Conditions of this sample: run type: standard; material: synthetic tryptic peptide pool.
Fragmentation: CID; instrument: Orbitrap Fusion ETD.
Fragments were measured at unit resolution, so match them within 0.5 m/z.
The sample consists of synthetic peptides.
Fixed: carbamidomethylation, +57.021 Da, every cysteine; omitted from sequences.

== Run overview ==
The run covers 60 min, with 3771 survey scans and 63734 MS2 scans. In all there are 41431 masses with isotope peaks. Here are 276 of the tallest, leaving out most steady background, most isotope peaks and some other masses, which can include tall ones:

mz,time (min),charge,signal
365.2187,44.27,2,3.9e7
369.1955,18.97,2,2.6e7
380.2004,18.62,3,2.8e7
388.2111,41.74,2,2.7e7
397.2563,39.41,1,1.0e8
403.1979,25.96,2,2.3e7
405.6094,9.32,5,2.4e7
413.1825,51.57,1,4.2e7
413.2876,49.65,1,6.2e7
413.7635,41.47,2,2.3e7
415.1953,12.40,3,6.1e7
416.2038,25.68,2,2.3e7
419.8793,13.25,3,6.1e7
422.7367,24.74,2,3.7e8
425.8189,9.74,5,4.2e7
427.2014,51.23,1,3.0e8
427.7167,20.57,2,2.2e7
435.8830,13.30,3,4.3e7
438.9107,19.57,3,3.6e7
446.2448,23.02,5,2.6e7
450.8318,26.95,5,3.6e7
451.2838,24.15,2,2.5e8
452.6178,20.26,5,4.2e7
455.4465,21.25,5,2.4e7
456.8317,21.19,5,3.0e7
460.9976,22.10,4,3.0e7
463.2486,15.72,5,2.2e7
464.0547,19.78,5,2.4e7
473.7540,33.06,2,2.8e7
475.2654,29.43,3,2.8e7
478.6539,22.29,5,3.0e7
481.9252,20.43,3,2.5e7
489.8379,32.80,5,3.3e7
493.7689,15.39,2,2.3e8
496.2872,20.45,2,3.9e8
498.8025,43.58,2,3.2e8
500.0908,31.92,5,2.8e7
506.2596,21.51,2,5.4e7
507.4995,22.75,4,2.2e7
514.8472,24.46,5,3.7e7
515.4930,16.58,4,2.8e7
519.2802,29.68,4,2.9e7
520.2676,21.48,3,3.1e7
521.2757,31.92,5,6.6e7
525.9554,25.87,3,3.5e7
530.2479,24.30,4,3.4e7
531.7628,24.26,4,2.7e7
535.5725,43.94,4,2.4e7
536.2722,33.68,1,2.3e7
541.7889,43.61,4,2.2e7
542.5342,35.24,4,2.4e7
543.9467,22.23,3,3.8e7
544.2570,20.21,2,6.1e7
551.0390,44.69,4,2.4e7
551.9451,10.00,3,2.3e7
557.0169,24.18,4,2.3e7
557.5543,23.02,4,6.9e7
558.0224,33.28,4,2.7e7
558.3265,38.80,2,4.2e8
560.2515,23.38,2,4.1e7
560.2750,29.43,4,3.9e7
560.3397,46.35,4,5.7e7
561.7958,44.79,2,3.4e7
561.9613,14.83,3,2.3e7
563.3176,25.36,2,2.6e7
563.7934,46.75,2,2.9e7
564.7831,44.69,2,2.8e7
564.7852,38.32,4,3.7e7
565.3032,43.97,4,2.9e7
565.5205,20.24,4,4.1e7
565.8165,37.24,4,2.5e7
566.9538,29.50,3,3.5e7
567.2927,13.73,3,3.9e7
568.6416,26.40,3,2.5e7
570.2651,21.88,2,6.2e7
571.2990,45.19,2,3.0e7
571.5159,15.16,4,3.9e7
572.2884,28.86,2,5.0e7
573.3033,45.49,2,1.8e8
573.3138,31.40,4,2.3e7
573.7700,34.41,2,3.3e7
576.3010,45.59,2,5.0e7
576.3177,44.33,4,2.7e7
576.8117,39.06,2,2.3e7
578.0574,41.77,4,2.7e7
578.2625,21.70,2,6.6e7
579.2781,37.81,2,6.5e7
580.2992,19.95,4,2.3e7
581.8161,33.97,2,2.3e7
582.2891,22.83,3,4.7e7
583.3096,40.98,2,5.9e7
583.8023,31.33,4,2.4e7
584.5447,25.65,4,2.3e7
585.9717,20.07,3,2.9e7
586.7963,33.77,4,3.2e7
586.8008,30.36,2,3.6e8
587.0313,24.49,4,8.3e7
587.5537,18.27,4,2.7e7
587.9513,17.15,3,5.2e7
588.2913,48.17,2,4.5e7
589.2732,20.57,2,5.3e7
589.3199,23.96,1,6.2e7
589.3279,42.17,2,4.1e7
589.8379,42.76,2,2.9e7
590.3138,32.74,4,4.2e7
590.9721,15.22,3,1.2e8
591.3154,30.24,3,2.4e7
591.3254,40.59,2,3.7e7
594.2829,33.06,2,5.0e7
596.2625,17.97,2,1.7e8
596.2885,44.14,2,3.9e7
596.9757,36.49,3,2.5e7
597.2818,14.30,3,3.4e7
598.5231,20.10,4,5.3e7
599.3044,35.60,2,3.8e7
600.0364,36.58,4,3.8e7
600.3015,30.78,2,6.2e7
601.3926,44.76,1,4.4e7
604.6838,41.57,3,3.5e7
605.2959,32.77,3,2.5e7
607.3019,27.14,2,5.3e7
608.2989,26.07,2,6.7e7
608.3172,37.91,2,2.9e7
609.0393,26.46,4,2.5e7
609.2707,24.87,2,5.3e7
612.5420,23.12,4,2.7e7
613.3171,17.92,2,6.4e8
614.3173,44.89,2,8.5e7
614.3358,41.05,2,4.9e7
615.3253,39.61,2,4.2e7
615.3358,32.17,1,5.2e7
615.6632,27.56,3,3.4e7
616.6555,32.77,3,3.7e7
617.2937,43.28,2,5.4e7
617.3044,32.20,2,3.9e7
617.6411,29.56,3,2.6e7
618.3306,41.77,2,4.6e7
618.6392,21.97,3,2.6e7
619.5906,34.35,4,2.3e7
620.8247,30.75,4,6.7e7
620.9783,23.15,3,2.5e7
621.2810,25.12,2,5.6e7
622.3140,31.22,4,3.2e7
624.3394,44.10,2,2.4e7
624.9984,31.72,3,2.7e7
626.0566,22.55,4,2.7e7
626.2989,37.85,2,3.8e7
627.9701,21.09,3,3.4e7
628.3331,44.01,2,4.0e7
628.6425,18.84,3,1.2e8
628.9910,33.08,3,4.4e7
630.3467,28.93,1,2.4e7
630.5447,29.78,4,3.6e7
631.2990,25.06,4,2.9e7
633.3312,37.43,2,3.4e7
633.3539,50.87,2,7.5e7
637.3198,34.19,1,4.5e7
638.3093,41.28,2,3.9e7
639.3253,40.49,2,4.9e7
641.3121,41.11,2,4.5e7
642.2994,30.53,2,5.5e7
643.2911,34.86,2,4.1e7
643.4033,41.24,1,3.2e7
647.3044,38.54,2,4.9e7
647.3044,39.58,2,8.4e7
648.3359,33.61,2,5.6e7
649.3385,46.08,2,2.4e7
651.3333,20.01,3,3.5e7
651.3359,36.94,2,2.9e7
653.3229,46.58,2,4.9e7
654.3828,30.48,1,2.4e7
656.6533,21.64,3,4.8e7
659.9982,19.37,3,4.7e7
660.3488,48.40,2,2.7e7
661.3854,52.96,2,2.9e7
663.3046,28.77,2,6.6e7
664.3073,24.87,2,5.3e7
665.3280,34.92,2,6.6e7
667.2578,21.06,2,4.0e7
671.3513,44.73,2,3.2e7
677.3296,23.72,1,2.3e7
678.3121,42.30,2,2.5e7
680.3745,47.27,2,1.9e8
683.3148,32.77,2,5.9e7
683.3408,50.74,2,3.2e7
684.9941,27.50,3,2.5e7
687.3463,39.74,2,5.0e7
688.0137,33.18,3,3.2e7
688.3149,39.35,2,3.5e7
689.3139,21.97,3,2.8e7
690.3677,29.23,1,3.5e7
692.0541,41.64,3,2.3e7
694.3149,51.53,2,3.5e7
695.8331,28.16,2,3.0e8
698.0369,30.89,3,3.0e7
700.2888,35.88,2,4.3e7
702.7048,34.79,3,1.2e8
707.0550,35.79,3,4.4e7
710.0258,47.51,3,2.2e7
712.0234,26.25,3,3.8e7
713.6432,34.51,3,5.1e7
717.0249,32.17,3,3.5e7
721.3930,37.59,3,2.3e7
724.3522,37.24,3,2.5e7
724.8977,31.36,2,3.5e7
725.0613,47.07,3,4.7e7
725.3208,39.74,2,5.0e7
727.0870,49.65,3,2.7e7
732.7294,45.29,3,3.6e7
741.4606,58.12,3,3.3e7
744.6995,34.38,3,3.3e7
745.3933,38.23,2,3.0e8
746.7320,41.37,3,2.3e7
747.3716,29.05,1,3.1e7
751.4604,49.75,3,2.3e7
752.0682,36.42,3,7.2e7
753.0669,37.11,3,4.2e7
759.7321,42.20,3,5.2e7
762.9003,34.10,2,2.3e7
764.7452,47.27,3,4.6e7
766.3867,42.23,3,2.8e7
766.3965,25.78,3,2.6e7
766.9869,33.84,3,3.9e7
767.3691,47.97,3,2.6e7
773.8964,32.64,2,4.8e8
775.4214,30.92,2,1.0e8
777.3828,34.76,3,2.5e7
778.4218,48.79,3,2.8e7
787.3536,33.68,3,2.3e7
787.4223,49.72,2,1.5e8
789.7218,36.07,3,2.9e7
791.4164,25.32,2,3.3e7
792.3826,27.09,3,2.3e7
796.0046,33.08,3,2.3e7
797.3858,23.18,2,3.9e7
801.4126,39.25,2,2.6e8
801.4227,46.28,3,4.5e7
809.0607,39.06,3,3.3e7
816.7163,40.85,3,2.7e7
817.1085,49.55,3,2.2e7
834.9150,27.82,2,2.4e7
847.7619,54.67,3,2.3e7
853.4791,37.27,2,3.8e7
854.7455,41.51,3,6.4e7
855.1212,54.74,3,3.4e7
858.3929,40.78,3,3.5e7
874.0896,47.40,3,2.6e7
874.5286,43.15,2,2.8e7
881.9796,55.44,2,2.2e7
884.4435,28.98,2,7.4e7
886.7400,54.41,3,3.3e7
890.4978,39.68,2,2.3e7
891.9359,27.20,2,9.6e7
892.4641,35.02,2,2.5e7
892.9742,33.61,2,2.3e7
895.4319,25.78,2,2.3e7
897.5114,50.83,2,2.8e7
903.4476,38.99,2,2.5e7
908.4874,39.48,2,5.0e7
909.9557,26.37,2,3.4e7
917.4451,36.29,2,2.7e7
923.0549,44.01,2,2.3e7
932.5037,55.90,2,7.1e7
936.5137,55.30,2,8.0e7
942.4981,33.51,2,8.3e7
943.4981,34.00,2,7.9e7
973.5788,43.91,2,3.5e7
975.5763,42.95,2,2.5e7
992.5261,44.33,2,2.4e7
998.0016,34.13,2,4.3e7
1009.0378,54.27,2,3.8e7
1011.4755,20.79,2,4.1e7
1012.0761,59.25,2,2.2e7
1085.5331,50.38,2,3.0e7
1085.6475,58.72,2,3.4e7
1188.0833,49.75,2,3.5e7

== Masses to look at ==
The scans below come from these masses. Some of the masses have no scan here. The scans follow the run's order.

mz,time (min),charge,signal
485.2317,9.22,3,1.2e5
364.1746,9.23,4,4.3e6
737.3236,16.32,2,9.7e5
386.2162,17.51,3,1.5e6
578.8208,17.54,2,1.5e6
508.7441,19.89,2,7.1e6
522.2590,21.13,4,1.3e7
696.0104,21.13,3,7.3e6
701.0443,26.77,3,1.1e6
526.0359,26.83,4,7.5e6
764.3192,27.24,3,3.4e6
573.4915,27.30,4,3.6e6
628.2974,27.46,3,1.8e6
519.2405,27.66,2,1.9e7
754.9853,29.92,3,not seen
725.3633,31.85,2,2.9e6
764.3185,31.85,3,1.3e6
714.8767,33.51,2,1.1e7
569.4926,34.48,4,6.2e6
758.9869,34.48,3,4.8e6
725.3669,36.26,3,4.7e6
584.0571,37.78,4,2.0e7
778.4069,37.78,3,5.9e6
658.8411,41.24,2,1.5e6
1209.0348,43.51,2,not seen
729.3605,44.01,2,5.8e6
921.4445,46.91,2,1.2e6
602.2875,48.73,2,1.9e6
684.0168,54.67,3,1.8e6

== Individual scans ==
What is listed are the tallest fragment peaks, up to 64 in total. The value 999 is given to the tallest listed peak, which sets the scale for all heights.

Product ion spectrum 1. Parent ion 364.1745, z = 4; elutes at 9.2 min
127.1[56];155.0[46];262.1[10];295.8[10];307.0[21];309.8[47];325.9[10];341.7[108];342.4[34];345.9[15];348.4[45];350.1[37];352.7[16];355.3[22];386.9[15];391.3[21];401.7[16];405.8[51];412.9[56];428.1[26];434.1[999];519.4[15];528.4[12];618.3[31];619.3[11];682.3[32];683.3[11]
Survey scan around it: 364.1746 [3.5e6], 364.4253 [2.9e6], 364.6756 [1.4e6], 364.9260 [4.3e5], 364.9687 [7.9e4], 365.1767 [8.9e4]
Proposed peptide: GPPM(ox)HHVPGHESR, 99%
Annotation:
m/z 127.1: a2
m/z 155.0: b2
m/z 307.0: y8^3
m/z 341.7: y6^2
m/z 434.1: y11^3
m/z 682.3: y6
m/z 683.3: y6+i

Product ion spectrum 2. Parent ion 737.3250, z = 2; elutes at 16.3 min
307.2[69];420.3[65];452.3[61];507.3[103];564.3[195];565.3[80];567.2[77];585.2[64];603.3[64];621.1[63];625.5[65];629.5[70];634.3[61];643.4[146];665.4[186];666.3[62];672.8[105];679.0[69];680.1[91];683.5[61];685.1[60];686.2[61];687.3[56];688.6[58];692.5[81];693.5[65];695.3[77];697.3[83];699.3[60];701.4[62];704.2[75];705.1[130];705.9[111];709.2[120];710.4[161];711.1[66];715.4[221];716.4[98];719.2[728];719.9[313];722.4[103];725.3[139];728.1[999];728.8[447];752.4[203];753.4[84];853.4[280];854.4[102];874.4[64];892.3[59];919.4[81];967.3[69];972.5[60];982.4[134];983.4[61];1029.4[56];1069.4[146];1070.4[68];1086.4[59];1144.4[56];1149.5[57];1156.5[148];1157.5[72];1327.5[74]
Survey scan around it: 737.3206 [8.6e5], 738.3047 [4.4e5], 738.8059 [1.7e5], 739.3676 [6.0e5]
Proposed peptide: STESSETSTGSLCK, 99%
Annotation:
m/z 307.2: y2
m/z 420.3: y3
m/z 507.3: y4
m/z 564.3: y5
m/z 565.3: y5+i
m/z 603.3: b6-H2O
m/z 643.4: y12^2
m/z 665.4: y6
m/z 666.3: y6+i
m/z 704.2: b7-H2O
m/z 722.4: b7
m/z 728.1: precursor-H2O^2
m/z 752.4: y7
m/z 753.4: y7+i
m/z 853.4: y8
m/z 854.4: y8+i
m/z 967.3: b10
m/z 982.4: y9
m/z 983.4: y9+i
m/z 1069.4: y10
m/z 1070.4: y10+i
m/z 1149.5: b12-H2O
m/z 1156.5: y11
m/z 1157.5: y11+i
m/z 1327.5: b13

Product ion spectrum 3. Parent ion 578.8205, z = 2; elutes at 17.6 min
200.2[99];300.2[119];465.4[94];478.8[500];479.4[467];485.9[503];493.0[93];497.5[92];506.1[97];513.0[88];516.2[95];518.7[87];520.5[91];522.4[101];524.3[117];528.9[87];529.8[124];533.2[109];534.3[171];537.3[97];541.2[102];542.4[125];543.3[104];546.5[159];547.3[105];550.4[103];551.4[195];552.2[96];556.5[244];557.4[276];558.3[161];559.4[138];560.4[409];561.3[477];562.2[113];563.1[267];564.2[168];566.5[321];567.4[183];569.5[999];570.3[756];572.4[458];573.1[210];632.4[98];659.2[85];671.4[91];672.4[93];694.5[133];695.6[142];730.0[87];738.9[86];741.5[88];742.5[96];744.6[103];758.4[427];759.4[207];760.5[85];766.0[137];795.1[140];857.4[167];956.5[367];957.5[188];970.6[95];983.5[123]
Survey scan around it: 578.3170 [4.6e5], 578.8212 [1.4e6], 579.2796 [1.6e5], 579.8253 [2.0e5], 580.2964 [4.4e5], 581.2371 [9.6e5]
Proposed peptide: SVLVSAHTSAGK, 85%; else RQLSSTSPLAP, 5%
Annotation for the first candidate:
m/z 300.2: b3
m/z 485.9: y10^2
m/z 557.4: b6
m/z 569.5: precursor-H2O^2
m/z 671.4: y7
m/z 694.5: b7
m/z 758.4: y8
m/z 759.4: y8+i
m/z 857.4: y9
m/z 970.6: y10

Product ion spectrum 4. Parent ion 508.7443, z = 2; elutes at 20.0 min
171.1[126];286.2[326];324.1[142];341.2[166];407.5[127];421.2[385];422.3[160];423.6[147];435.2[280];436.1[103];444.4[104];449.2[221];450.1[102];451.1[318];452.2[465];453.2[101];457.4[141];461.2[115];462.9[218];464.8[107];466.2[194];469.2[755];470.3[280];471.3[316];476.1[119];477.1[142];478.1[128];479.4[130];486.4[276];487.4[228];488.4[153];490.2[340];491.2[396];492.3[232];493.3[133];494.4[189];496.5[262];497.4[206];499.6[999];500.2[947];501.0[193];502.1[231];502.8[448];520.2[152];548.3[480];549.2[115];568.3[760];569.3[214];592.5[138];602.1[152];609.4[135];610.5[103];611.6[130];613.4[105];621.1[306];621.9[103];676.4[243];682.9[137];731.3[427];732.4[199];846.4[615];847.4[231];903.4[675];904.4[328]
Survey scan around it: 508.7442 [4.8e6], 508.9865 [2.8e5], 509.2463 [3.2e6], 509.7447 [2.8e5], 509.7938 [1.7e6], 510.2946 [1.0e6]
Proposed peptide: IGDYVQQHG, 99%
Annotation:
m/z 171.1: b2
m/z 286.2: b3
m/z 324.1: y3-NH3
m/z 341.2: y3
m/z 449.2: b4
m/z 452.2: y8^2
m/z 469.2: y4
m/z 470.3: y4+i
m/z 471.3: b8^2
m/z 499.6: precursor-H2O^2
m/z 548.3: b5
m/z 549.2: b5+i
m/z 568.3: y5
m/z 569.3: y5+i
m/z 676.4: b6
m/z 731.3: y6
m/z 732.4: y6+i
m/z 846.4: y7
m/z 847.4: y7+i
m/z 903.4: y8
m/z 904.4: y8+i

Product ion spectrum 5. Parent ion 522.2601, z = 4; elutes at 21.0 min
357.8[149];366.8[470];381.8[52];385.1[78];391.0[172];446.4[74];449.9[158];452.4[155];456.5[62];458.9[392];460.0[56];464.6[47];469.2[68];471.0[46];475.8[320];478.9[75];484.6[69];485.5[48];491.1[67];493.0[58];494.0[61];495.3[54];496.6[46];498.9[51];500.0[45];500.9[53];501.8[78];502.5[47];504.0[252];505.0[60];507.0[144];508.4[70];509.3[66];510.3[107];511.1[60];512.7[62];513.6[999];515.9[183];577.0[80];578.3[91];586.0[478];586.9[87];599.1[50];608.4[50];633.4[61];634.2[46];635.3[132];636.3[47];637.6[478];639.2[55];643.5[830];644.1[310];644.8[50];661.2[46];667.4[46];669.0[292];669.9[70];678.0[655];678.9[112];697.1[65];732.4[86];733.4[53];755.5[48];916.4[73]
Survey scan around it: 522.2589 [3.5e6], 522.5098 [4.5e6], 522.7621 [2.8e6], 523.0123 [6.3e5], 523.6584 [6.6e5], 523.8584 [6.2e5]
Proposed peptide: SASNLHALAHPAPSPGSCSPK, 99%
Annotation:
m/z 366.8: y7^2
m/z 391.0: b12^3
m/z 452.4: b14^3
m/z 458.9: y9^2
m/z 504.0: b16^3
m/z 577.0: b12-H2O^2
m/z 578.3: y5
m/z 586.0: b12^2
m/z 635.3: y6
m/z 636.3: y6+i
m/z 643.5: y19^3
m/z 669.0: b14-H2O^2
m/z 678.0: b14^2
m/z 732.4: y7
m/z 733.4: y7+i
m/z 916.4: y9

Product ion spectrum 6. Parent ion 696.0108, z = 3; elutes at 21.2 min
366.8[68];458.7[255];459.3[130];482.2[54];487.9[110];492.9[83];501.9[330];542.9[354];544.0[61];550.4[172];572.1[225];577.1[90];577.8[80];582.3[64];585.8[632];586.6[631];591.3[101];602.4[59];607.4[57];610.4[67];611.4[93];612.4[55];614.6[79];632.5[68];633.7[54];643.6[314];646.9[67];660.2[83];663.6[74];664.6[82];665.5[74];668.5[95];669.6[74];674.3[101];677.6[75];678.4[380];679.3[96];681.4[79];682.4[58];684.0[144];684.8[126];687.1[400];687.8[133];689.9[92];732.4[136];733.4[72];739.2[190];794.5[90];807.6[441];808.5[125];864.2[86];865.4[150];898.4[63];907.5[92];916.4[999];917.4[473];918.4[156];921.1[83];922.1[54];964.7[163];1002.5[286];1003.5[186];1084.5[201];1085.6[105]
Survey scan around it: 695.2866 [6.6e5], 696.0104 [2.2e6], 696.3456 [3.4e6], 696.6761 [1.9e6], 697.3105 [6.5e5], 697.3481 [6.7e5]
The same neutral mass as scan 5, at another charge and at about the same time. Recurring here: that scan's b12^2, y7, y7^2, y9 and y19^3.
Proposed peptide: SASNLHALAHPAPSPGSCSPK, 99%
Annotation:
m/z 366.8: y7^2
m/z 492.9: b10-H2O^2 or y15^3
m/z 501.9: b10^2
m/z 542.9: y11^2
m/z 550.4: b11^2
m/z 582.3: a6
m/z 585.8: b12^2
m/z 602.4: y12-H2O^2
m/z 610.4: b6
m/z 611.4: y12^2
m/z 643.6: y19^3
m/z 646.9: y13^2
m/z 681.4: b7
m/z 732.4: y7
m/z 733.4: y7+i
m/z 739.2: y15^2
m/z 794.5: b8
m/z 807.6: y16^2
m/z 864.2: y17^2
m/z 865.4: b9
m/z 898.4: y9-H2O
m/z 916.4: y9
m/z 917.4: y9+i
m/z 921.1: y18^2
m/z 964.7: y19^2
m/z 1002.5: b10
m/z 1003.5: b10+i
m/z 1084.5: y11
m/z 1085.6: y11+i

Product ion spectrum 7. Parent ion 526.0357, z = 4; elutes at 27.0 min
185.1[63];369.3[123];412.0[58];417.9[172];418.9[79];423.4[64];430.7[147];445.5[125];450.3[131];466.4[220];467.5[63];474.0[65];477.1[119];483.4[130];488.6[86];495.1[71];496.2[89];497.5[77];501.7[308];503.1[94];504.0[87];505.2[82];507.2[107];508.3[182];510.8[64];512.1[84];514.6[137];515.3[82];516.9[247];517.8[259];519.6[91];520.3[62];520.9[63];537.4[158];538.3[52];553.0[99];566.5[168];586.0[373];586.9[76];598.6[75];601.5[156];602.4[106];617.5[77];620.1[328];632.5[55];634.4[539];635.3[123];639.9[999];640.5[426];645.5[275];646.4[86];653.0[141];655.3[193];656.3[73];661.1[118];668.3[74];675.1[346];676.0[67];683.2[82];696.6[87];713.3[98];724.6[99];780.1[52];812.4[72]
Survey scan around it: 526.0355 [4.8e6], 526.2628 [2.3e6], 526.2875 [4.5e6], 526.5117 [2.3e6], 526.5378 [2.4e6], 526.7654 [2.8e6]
Proposed peptide: ALDDKPPPPPPPVGNRPSIH, 95%
Annotation:
m/z 185.1: b2
m/z 369.3: b7^2
m/z 466.4: b9^2
m/z 515.3: b10^2 or a5
m/z 537.4: y10^2
m/z 586.0: y11^2
m/z 601.5: y17^3
m/z 634.4: y12^2
m/z 639.9: y18^3
m/z 640.5: b6
m/z 683.2: y13^2
m/z 780.1: y15^2

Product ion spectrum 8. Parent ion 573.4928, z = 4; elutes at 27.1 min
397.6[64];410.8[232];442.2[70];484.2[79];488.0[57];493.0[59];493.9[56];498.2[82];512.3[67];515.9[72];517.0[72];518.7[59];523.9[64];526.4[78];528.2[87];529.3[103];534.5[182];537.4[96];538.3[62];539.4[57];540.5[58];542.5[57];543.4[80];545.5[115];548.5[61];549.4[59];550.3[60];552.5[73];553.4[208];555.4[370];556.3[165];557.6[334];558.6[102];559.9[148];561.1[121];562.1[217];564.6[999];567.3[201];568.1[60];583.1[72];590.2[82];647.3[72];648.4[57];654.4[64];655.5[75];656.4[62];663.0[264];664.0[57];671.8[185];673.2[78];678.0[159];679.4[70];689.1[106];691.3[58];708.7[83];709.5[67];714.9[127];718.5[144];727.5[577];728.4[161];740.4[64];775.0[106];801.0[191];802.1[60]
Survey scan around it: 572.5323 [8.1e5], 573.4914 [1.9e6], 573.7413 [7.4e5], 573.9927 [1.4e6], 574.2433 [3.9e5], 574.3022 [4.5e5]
Proposed peptide: MEAEETM(ox)ECLQEFPEHHK, 95%
Annotation:
m/z 534.5: y12^3
m/z 550.3: y4
m/z 555.4: b9-H2O^2
m/z 564.6: b9^2
m/z 590.2: b5
m/z 647.3: y5
m/z 663.0: y10^2
m/z 691.3: b6
m/z 727.5: y11^2
m/z 801.0: y12^2

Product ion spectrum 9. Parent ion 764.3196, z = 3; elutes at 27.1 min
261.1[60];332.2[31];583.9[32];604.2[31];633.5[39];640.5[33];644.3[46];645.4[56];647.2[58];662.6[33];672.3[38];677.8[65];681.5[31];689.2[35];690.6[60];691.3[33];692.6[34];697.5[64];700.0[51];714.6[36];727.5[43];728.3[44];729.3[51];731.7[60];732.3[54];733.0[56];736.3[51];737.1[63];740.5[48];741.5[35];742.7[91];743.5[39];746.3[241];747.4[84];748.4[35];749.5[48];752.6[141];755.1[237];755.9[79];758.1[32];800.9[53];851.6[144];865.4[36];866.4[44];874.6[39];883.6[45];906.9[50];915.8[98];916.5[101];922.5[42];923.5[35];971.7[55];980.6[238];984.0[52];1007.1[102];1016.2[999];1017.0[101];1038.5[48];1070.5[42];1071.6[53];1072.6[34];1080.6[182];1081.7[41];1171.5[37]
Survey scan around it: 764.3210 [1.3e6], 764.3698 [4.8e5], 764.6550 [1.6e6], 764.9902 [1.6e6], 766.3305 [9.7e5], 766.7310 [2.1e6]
The same neutral mass as scan 8, in a different charge state and at about the same time. The peaks in common include scan 8's b6, y5, y11^2 and y12^2.
Proposed peptide: MEAEETM(ox)ECLQEFPEHHK, 99%
Annotation:
m/z 261.1: b2
m/z 332.2: b3
m/z 647.2: y5
m/z 691.3: b6
m/z 727.5: y11^2
m/z 800.9: y12^2
m/z 851.6: y13^2
m/z 915.8: y14^2
m/z 980.6: y15^2
m/z 1007.1: y16-H2O^2
m/z 1016.2: y16^2
m/z 1080.6: y17^2

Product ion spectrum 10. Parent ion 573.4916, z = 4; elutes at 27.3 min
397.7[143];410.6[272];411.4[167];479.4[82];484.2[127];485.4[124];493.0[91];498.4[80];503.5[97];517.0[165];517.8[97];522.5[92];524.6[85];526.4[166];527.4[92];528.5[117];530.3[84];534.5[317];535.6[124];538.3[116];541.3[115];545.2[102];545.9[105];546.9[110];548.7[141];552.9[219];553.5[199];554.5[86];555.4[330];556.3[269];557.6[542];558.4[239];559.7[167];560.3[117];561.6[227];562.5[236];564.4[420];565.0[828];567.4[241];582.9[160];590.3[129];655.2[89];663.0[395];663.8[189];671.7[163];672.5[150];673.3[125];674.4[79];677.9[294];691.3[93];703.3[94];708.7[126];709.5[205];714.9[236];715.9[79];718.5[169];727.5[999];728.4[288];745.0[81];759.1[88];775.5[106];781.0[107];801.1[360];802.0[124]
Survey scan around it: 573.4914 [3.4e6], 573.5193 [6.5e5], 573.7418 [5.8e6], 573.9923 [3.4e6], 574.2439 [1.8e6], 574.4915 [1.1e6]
The same neutral mass as scan 9, at another charge and at about the same time. The peaks in common include scan 9's b6, y11^2 and y12^2.
Proposed peptide: MEAEETM(ox)ECLQEFPEHHK, 98%
Annotation:
m/z 534.5: y12^3
m/z 555.4: b9-H2O^2
m/z 564.4: b9^2
m/z 582.9: y9^2
m/z 590.3: b5
m/z 663.0: y10^2
m/z 691.3: b6
m/z 727.5: y11^2
m/z 801.1: y12^2

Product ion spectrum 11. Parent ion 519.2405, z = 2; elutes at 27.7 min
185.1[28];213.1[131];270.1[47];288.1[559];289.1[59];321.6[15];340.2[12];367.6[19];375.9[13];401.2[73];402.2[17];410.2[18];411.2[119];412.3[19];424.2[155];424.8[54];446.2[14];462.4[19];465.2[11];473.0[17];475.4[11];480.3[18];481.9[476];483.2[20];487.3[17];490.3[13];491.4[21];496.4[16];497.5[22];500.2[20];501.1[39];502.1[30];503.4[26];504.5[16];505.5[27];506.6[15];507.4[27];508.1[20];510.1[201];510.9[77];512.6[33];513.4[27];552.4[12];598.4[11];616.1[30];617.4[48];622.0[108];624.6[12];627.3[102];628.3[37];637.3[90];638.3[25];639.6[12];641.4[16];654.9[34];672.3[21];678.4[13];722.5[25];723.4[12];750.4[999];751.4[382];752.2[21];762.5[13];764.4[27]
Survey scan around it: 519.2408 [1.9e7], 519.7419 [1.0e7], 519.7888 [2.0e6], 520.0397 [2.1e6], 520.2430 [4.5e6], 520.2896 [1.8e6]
Proposed peptide: LCHPELPDG, 99%
Annotation:
m/z 270.1: y3-H2O
m/z 288.1: y3
m/z 401.2: y4
m/z 402.2: y4+i
m/z 411.2: b3
m/z 412.3: b3+i
m/z 424.2: b7^2
m/z 481.9: b8^2
m/z 508.1: b4
m/z 510.1: precursor-H2O^2
m/z 627.3: y6
m/z 628.3: y6+i
m/z 637.3: b5
m/z 638.3: b5+i
m/z 750.4: b6
m/z 751.4: b6+i
m/z 764.4: y7

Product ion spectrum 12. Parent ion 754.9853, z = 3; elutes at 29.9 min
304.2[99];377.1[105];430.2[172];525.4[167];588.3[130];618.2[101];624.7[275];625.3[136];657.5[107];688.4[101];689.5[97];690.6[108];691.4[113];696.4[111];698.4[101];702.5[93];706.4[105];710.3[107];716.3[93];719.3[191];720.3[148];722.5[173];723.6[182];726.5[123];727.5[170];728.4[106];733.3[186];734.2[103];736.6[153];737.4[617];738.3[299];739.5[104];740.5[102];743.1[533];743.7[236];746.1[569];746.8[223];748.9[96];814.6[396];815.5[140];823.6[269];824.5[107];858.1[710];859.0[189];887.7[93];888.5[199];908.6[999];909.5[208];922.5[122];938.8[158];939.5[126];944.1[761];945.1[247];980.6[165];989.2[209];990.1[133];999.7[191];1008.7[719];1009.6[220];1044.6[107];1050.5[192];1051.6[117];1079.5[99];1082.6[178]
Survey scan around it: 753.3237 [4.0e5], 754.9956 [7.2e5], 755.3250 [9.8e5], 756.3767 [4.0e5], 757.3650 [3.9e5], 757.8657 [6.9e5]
Proposed peptide: CSEATSGQELADLESEHDER, 99%
Annotation:
m/z 304.2: y2
m/z 377.1: b3
m/z 618.2: b6-H2O
m/z 625.3: b12^2
m/z 657.5: y11^2
m/z 737.4: b14-H2O^2
m/z 746.1: b14^2
m/z 814.6: y14^2
m/z 858.1: y15^2
m/z 908.6: y16^2
m/z 944.1: y17^2
m/z 980.6: b18^2
m/z 1008.7: y18^2

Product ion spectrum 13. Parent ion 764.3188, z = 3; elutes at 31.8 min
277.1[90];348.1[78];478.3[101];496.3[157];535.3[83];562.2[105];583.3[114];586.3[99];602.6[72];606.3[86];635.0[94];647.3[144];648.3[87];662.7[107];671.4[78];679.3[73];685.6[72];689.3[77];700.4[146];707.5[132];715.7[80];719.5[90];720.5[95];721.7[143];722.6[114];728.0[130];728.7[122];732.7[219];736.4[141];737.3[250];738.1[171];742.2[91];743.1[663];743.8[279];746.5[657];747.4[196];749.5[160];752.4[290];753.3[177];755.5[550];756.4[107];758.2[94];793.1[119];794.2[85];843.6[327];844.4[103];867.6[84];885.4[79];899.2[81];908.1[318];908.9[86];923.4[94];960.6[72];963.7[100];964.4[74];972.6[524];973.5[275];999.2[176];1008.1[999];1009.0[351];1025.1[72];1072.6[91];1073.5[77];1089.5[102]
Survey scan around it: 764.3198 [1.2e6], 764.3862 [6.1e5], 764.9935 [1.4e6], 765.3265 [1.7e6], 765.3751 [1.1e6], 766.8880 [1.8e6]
Proposed peptide: M(ox)EAEETMECLQEFPEHHK, 99%
Annotation:
m/z 277.1: b2
m/z 348.1: b3
m/z 583.3: y9^2
m/z 606.3: b5
m/z 647.3: y5
m/z 662.7: y10^2
m/z 679.3: a6
m/z 689.3: b6-H2O
m/z 749.5: b12^2
m/z 793.1: y12^2
m/z 843.6: y13^2
m/z 908.1: y14^2
m/z 923.4: y7
m/z 972.6: y15^2
m/z 1008.1: y16^2
m/z 1072.6: y17^2

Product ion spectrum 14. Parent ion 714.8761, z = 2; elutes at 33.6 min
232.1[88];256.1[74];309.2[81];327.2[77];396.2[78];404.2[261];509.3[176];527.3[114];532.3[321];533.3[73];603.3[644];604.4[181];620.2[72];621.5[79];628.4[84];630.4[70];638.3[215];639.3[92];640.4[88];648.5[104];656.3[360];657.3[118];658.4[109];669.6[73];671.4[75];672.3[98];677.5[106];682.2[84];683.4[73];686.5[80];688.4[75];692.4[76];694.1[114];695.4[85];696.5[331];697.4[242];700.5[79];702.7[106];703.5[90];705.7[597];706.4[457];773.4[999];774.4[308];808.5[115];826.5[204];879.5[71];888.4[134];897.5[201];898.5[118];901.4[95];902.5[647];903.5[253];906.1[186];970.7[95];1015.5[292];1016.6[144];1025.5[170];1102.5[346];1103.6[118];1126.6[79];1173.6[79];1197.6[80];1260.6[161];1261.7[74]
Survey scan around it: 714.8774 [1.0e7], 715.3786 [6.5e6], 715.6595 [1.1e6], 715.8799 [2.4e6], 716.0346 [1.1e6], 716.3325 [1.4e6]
Proposed peptide: PASASLEGLAQTAGR, 99%
Annotation:
m/z 232.1: y2
m/z 256.1: b3
m/z 309.2: b4-H2O
m/z 327.2: b4
m/z 396.2: b5-H2O
m/z 404.2: y4
m/z 509.3: b6-H2O
m/z 527.3: b6
m/z 532.3: y5
m/z 533.3: y5+i
m/z 603.3: y6
m/z 604.4: y6+i
m/z 638.3: b7-H2O
m/z 639.3: b7-H2O+i
m/z 656.3: b7
m/z 657.3: b7+i
m/z 705.7: precursor-H2O^2
m/z 773.4: y8
m/z 774.4: y8+i
m/z 808.5: b9-H2O
m/z 826.5: b9
m/z 879.5: b10-H2O
m/z 897.5: b10
m/z 898.5: b10+i
m/z 902.5: y9
m/z 903.5: y9+i
m/z 1015.5: y10
m/z 1016.6: y10+i
m/z 1025.5: b11
m/z 1102.5: y11
m/z 1103.6: y11+i
m/z 1126.6: b12
m/z 1173.6: y12
m/z 1197.6: b13
m/z 1260.6: y13
m/z 1261.7: y13+i

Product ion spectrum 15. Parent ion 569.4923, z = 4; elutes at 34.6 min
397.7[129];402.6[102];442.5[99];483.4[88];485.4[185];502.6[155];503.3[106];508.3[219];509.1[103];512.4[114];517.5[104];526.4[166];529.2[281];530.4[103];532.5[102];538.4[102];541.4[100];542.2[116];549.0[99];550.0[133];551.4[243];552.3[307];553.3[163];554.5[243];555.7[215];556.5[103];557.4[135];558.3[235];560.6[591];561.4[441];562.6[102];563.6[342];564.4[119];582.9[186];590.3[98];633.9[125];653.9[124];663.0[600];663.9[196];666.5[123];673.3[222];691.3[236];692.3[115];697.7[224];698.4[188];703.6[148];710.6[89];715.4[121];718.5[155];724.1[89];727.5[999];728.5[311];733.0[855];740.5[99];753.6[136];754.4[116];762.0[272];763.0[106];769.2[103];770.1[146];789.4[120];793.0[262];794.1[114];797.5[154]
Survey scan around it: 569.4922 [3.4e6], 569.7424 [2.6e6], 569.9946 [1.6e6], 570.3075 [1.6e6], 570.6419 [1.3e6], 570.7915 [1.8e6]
Compared with scan 13, the neutral mass is about 15.99 Da lighter. Shared peaks include scan 13's y9^2, y10^2 and y12^2. Shifted by that mass: scan 13's b5 to 590.3.
Proposed peptide: MEAEETMECLQEFPEHHK, 99%
Annotation:
m/z 582.9: y9^2
m/z 590.3: b5
m/z 663.0: y10^2
m/z 691.3: b6
m/z 692.3: b6+i
m/z 727.5: y11^2
m/z 793.0: y12^2

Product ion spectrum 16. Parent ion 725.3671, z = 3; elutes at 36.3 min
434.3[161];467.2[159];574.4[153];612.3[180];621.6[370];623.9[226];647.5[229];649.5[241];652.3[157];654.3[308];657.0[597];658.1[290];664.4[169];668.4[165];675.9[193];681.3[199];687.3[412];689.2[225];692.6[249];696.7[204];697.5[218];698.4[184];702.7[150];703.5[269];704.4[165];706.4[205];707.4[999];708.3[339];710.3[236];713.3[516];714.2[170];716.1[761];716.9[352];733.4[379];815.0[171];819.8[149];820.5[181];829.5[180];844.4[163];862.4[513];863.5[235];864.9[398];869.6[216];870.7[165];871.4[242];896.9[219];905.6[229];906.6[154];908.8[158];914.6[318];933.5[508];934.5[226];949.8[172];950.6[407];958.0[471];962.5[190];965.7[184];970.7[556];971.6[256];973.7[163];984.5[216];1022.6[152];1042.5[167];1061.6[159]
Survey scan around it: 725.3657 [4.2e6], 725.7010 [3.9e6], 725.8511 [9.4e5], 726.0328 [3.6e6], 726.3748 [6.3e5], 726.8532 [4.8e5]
Proposed peptide: SFMAVKSYQAQAEGEISLSK, 99%
Annotation:
m/z 434.3: y4
m/z 621.6: b11^2
m/z 657.0: b12^2
m/z 664.4: b6
m/z 733.4: y7
m/z 862.4: y8
m/z 863.5: y8+i
m/z 869.6: y16^2
m/z 914.6: b17^2 or b8
m/z 933.5: y9
m/z 934.5: y9+i
m/z 970.7: y18^2
m/z 1042.5: b9
m/z 1061.6: y10

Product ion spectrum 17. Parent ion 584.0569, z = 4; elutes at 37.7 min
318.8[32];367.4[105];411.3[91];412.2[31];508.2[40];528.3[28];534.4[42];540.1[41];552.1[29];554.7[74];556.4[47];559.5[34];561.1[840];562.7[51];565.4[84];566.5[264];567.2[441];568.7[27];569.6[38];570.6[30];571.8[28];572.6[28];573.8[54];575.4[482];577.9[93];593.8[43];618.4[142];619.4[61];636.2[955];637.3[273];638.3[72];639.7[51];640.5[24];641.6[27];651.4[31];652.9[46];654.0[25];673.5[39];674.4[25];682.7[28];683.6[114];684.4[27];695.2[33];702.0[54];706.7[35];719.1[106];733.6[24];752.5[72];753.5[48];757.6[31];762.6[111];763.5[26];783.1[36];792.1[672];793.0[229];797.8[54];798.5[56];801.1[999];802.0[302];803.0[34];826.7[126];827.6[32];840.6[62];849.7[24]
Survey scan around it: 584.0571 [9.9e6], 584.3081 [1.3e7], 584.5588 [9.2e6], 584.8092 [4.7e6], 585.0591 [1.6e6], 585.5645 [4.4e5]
Proposed peptide: TPVLPAGPPTTDPWALNSPHHK, 90%
Annotation:
m/z 367.4: b8^2
m/z 411.3: b4
m/z 412.2: b4+i
m/z 508.2: b5
m/z 565.4: b12-H2O^2
m/z 618.4: b7-H2O
m/z 619.4: b7-H2O+i
m/z 636.2: b7
m/z 637.3: b7+i
m/z 719.1: y6
m/z 801.1: y14^2

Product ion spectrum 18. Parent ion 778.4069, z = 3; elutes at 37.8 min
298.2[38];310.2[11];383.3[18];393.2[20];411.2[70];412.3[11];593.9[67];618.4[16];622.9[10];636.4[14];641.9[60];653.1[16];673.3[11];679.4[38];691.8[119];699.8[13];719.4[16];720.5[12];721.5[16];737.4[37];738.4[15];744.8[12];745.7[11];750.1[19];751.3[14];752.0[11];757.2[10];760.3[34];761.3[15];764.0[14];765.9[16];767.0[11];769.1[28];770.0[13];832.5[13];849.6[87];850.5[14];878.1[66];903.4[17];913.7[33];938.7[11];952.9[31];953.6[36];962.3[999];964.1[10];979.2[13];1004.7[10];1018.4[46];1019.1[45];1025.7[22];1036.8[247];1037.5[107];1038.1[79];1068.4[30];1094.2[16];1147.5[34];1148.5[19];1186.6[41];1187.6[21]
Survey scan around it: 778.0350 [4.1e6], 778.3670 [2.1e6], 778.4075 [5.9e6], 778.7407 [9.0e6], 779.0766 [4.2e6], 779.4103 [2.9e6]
Proposed peptide: TPVLPAGPPTTDPWALNSPHHK, 99%
Annotation:
m/z 298.2: b3
m/z 393.2: b4-H2O
m/z 411.2: b4
m/z 412.3: b4+i
m/z 593.9: y10^2
m/z 641.9: y18^3
m/z 679.4: y19^3
m/z 849.6: y15^2
m/z 878.1: y16^2
m/z 952.9: y18-H2O^2
m/z 962.3: y18^2
m/z 1018.4: y19^2
m/z 1025.7: b20^2
m/z 1068.4: y20^2
m/z 1147.5: b12
m/z 1148.5: b12+i
m/z 1186.6: y10
m/z 1187.6: y10+i

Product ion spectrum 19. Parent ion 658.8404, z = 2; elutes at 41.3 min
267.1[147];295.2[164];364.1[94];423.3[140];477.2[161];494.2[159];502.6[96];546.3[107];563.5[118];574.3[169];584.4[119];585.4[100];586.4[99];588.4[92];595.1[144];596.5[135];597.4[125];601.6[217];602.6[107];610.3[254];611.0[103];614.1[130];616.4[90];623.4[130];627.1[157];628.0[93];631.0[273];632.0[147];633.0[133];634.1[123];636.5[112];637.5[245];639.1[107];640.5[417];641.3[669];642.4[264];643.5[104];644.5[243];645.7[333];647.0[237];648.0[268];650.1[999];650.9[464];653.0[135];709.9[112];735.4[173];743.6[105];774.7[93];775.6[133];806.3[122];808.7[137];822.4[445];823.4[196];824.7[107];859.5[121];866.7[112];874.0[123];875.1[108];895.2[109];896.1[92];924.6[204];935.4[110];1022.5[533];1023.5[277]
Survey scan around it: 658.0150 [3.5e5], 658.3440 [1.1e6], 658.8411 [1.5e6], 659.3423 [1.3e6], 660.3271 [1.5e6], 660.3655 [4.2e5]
Proposed peptide: FFSISSSDLVSK, 99%
Annotation:
m/z 267.1: a2
m/z 295.2: b2
m/z 364.1: b3-H2O
m/z 477.2: b4-H2O
m/z 641.3: a6
m/z 650.1: precursor-H2O^2
m/z 735.4: y7
m/z 822.4: y8
m/z 823.4: y8+i
m/z 935.4: y9
m/z 1022.5: y10
m/z 1023.5: y10+i

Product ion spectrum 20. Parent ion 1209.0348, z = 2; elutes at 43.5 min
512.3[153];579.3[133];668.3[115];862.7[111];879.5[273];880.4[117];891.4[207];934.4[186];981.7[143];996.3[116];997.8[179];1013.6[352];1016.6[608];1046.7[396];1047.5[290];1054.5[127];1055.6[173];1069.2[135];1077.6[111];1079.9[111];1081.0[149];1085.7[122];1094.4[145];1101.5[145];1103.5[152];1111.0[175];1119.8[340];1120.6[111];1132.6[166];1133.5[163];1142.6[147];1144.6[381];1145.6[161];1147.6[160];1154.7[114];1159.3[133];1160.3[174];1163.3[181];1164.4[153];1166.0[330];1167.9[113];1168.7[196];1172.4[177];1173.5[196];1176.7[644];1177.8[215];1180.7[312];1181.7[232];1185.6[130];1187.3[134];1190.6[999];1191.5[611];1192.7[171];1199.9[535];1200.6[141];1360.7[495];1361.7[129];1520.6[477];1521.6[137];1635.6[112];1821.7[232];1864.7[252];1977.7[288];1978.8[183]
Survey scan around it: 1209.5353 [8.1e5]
Proposed peptide: QQEPLGEDCPSELREIIDEC, 99%
Annotation:
m/z 579.3: b5-NH3
m/z 879.5: b8-H2O
m/z 934.4: y7
m/z 1016.6: y17^2
m/z 1047.5: y8
m/z 1055.6: b18^2
m/z 1081.0: y18^2
m/z 1176.7: y9
m/z 1177.8: y9+i
m/z 1199.9: precursor-H2O^2
m/z 1360.7: y11
m/z 1361.7: y11+i
m/z 1520.6: y12
m/z 1521.6: y12+i
m/z 1635.6: y13
m/z 1821.7: y15
m/z 1864.7: b16-NH3

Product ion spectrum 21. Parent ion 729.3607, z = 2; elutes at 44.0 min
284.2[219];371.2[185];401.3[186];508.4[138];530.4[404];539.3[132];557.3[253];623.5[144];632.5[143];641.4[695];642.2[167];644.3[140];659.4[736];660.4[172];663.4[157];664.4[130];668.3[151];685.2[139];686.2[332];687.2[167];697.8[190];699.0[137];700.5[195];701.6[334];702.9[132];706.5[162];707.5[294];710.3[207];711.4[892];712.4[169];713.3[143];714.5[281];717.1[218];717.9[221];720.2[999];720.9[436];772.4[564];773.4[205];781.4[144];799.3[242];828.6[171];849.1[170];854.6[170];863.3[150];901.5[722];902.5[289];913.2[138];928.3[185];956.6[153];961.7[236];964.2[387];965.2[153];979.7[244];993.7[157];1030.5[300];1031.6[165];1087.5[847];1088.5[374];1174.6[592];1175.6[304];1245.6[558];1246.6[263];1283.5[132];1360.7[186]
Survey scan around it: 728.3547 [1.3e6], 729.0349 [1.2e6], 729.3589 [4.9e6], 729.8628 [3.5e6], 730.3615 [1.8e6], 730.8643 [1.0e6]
Proposed peptide: PDASGEEIEELLR, 99%
Annotation:
m/z 284.2: b3
m/z 371.2: b4
m/z 401.3: y3
m/z 530.4: y4
m/z 539.3: b6-H2O
m/z 557.3: b6
m/z 623.5: y11^2
m/z 641.4: y5-H2O
m/z 642.2: y5-H2O+i
m/z 659.4: y5
m/z 660.4: y5+i
m/z 668.3: b7-H2O
m/z 686.2: b7
m/z 687.2: b7+i
m/z 720.2: precursor-H2O^2
m/z 772.4: y6
m/z 773.4: y6+i
m/z 781.4: b8-H2O
m/z 799.3: b8
m/z 901.5: y7
m/z 902.5: y7+i
m/z 928.3: b9
m/z 1030.5: y8
m/z 1031.6: y8+i
m/z 1087.5: y9
m/z 1088.5: y9+i
m/z 1174.6: y10
m/z 1175.6: y10+i
m/z 1245.6: y11
m/z 1246.6: y11+i
m/z 1283.5: b12
m/z 1360.7: y12

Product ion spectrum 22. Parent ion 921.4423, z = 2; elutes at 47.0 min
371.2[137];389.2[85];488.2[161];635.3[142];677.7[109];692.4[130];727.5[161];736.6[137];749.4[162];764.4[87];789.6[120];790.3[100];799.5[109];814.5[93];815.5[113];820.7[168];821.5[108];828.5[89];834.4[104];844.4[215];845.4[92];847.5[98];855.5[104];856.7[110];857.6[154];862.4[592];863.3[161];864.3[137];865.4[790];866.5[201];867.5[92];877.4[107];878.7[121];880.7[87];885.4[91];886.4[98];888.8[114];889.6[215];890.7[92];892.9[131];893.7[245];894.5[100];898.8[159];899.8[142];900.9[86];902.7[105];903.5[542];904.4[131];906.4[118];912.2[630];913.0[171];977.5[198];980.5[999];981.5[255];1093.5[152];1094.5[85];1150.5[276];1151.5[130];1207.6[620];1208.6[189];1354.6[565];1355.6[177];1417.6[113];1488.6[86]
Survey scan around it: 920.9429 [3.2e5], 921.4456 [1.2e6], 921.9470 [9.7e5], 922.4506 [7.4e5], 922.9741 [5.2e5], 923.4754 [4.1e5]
Proposed peptide: DSWVFGGIDPQSGAAVVH, 99%
Annotation:
m/z 371.2: b3-H2O
m/z 389.2: b3
m/z 488.2: b4
m/z 635.3: b5
m/z 692.4: b6
m/z 727.5: y15^2
m/z 749.4: b7
m/z 820.7: y16^2
m/z 834.4: a8
m/z 844.4: b8-H2O
m/z 845.4: b8-H2O+i
m/z 862.4: b8
m/z 863.3: b8+i
m/z 865.4: y9
m/z 866.5: y9+i
m/z 912.2: precursor-H2O^2
m/z 977.5: b9
m/z 980.5: y10
m/z 981.5: y10+i
m/z 1093.5: y11
m/z 1094.5: y11+i
m/z 1150.5: y12
m/z 1151.5: y12+i
m/z 1207.6: y13
m/z 1208.6: y13+i
m/z 1354.6: y14
m/z 1355.6: y14+i
m/z 1417.6: b14
m/z 1488.6: b15

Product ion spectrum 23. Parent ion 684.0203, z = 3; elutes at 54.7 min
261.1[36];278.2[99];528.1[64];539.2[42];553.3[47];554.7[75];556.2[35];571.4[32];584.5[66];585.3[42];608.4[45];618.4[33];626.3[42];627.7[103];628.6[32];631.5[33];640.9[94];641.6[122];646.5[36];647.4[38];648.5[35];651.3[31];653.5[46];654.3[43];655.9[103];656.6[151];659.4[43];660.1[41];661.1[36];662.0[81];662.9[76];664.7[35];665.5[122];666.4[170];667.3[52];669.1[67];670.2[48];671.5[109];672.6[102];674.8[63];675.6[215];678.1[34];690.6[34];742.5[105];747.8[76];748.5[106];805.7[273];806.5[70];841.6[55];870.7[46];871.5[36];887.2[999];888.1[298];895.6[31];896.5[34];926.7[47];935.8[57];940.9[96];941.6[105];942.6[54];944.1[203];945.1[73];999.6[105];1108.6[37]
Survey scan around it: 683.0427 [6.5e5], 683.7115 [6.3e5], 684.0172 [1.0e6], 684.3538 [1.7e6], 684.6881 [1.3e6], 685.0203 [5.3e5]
Proposed peptide: YNYDDVLLLSQFIRPHG, 99%
Annotation:
m/z 261.1: b2-NH3
m/z 278.2: b2
m/z 528.1: y9^2
m/z 556.2: b4
m/z 584.5: y10^2
m/z 640.9: y11^2
m/z 671.5: b5
m/z 690.6: y12^2
m/z 805.7: y14^2
m/z 887.2: y15^2
m/z 941.6: y8
m/z 942.6: y8+i
m/z 944.1: y16^2

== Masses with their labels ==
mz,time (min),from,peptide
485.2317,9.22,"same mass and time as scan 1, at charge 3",GPPM(ox)HHVPGHESR
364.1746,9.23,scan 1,GPPM(ox)HHVPGHESR
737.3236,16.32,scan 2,STESSETSTGSLCK
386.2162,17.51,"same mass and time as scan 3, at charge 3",SVLVSAHTSAGK
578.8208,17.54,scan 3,SVLVSAHTSAGK
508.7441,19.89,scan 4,IGDYVQQHG
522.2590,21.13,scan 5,SASNLHALAHPAPSPGSCSPK
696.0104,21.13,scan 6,SASNLHALAHPAPSPGSCSPK
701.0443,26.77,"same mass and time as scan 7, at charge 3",ALDDKPPPPPPPVGNRPSIH
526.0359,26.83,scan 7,ALDDKPPPPPPPVGNRPSIH
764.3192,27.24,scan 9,MEAEETM(ox)ECLQEFPEHHK
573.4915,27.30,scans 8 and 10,MEAEETM(ox)ECLQEFPEHHK
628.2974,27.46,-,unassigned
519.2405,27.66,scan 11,LCHPELPDG
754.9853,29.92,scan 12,CSEATSGQELADLESEHDER
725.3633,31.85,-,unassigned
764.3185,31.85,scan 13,M(ox)EAEETMECLQEFPEHHK
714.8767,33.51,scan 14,PASASLEGLAQTAGR
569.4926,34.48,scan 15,MEAEETMECLQEFPEHHK
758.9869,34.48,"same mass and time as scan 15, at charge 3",MEAEETMECLQEFPEHHK
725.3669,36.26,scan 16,SFMAVKSYQAQAEGEISLSK
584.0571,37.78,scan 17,TPVLPAGPPTTDPWALNSPHHK
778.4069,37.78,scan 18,TPVLPAGPPTTDPWALNSPHHK
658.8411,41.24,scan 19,FFSISSSDLVSK
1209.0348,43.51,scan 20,QQEPLGEDCPSELREIIDEC
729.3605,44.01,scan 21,PDASGEEIEELLR
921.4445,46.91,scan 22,DSWVFGGIDPQSGAAVVH
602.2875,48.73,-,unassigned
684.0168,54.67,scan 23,YNYDDVLLLSQFIRPHG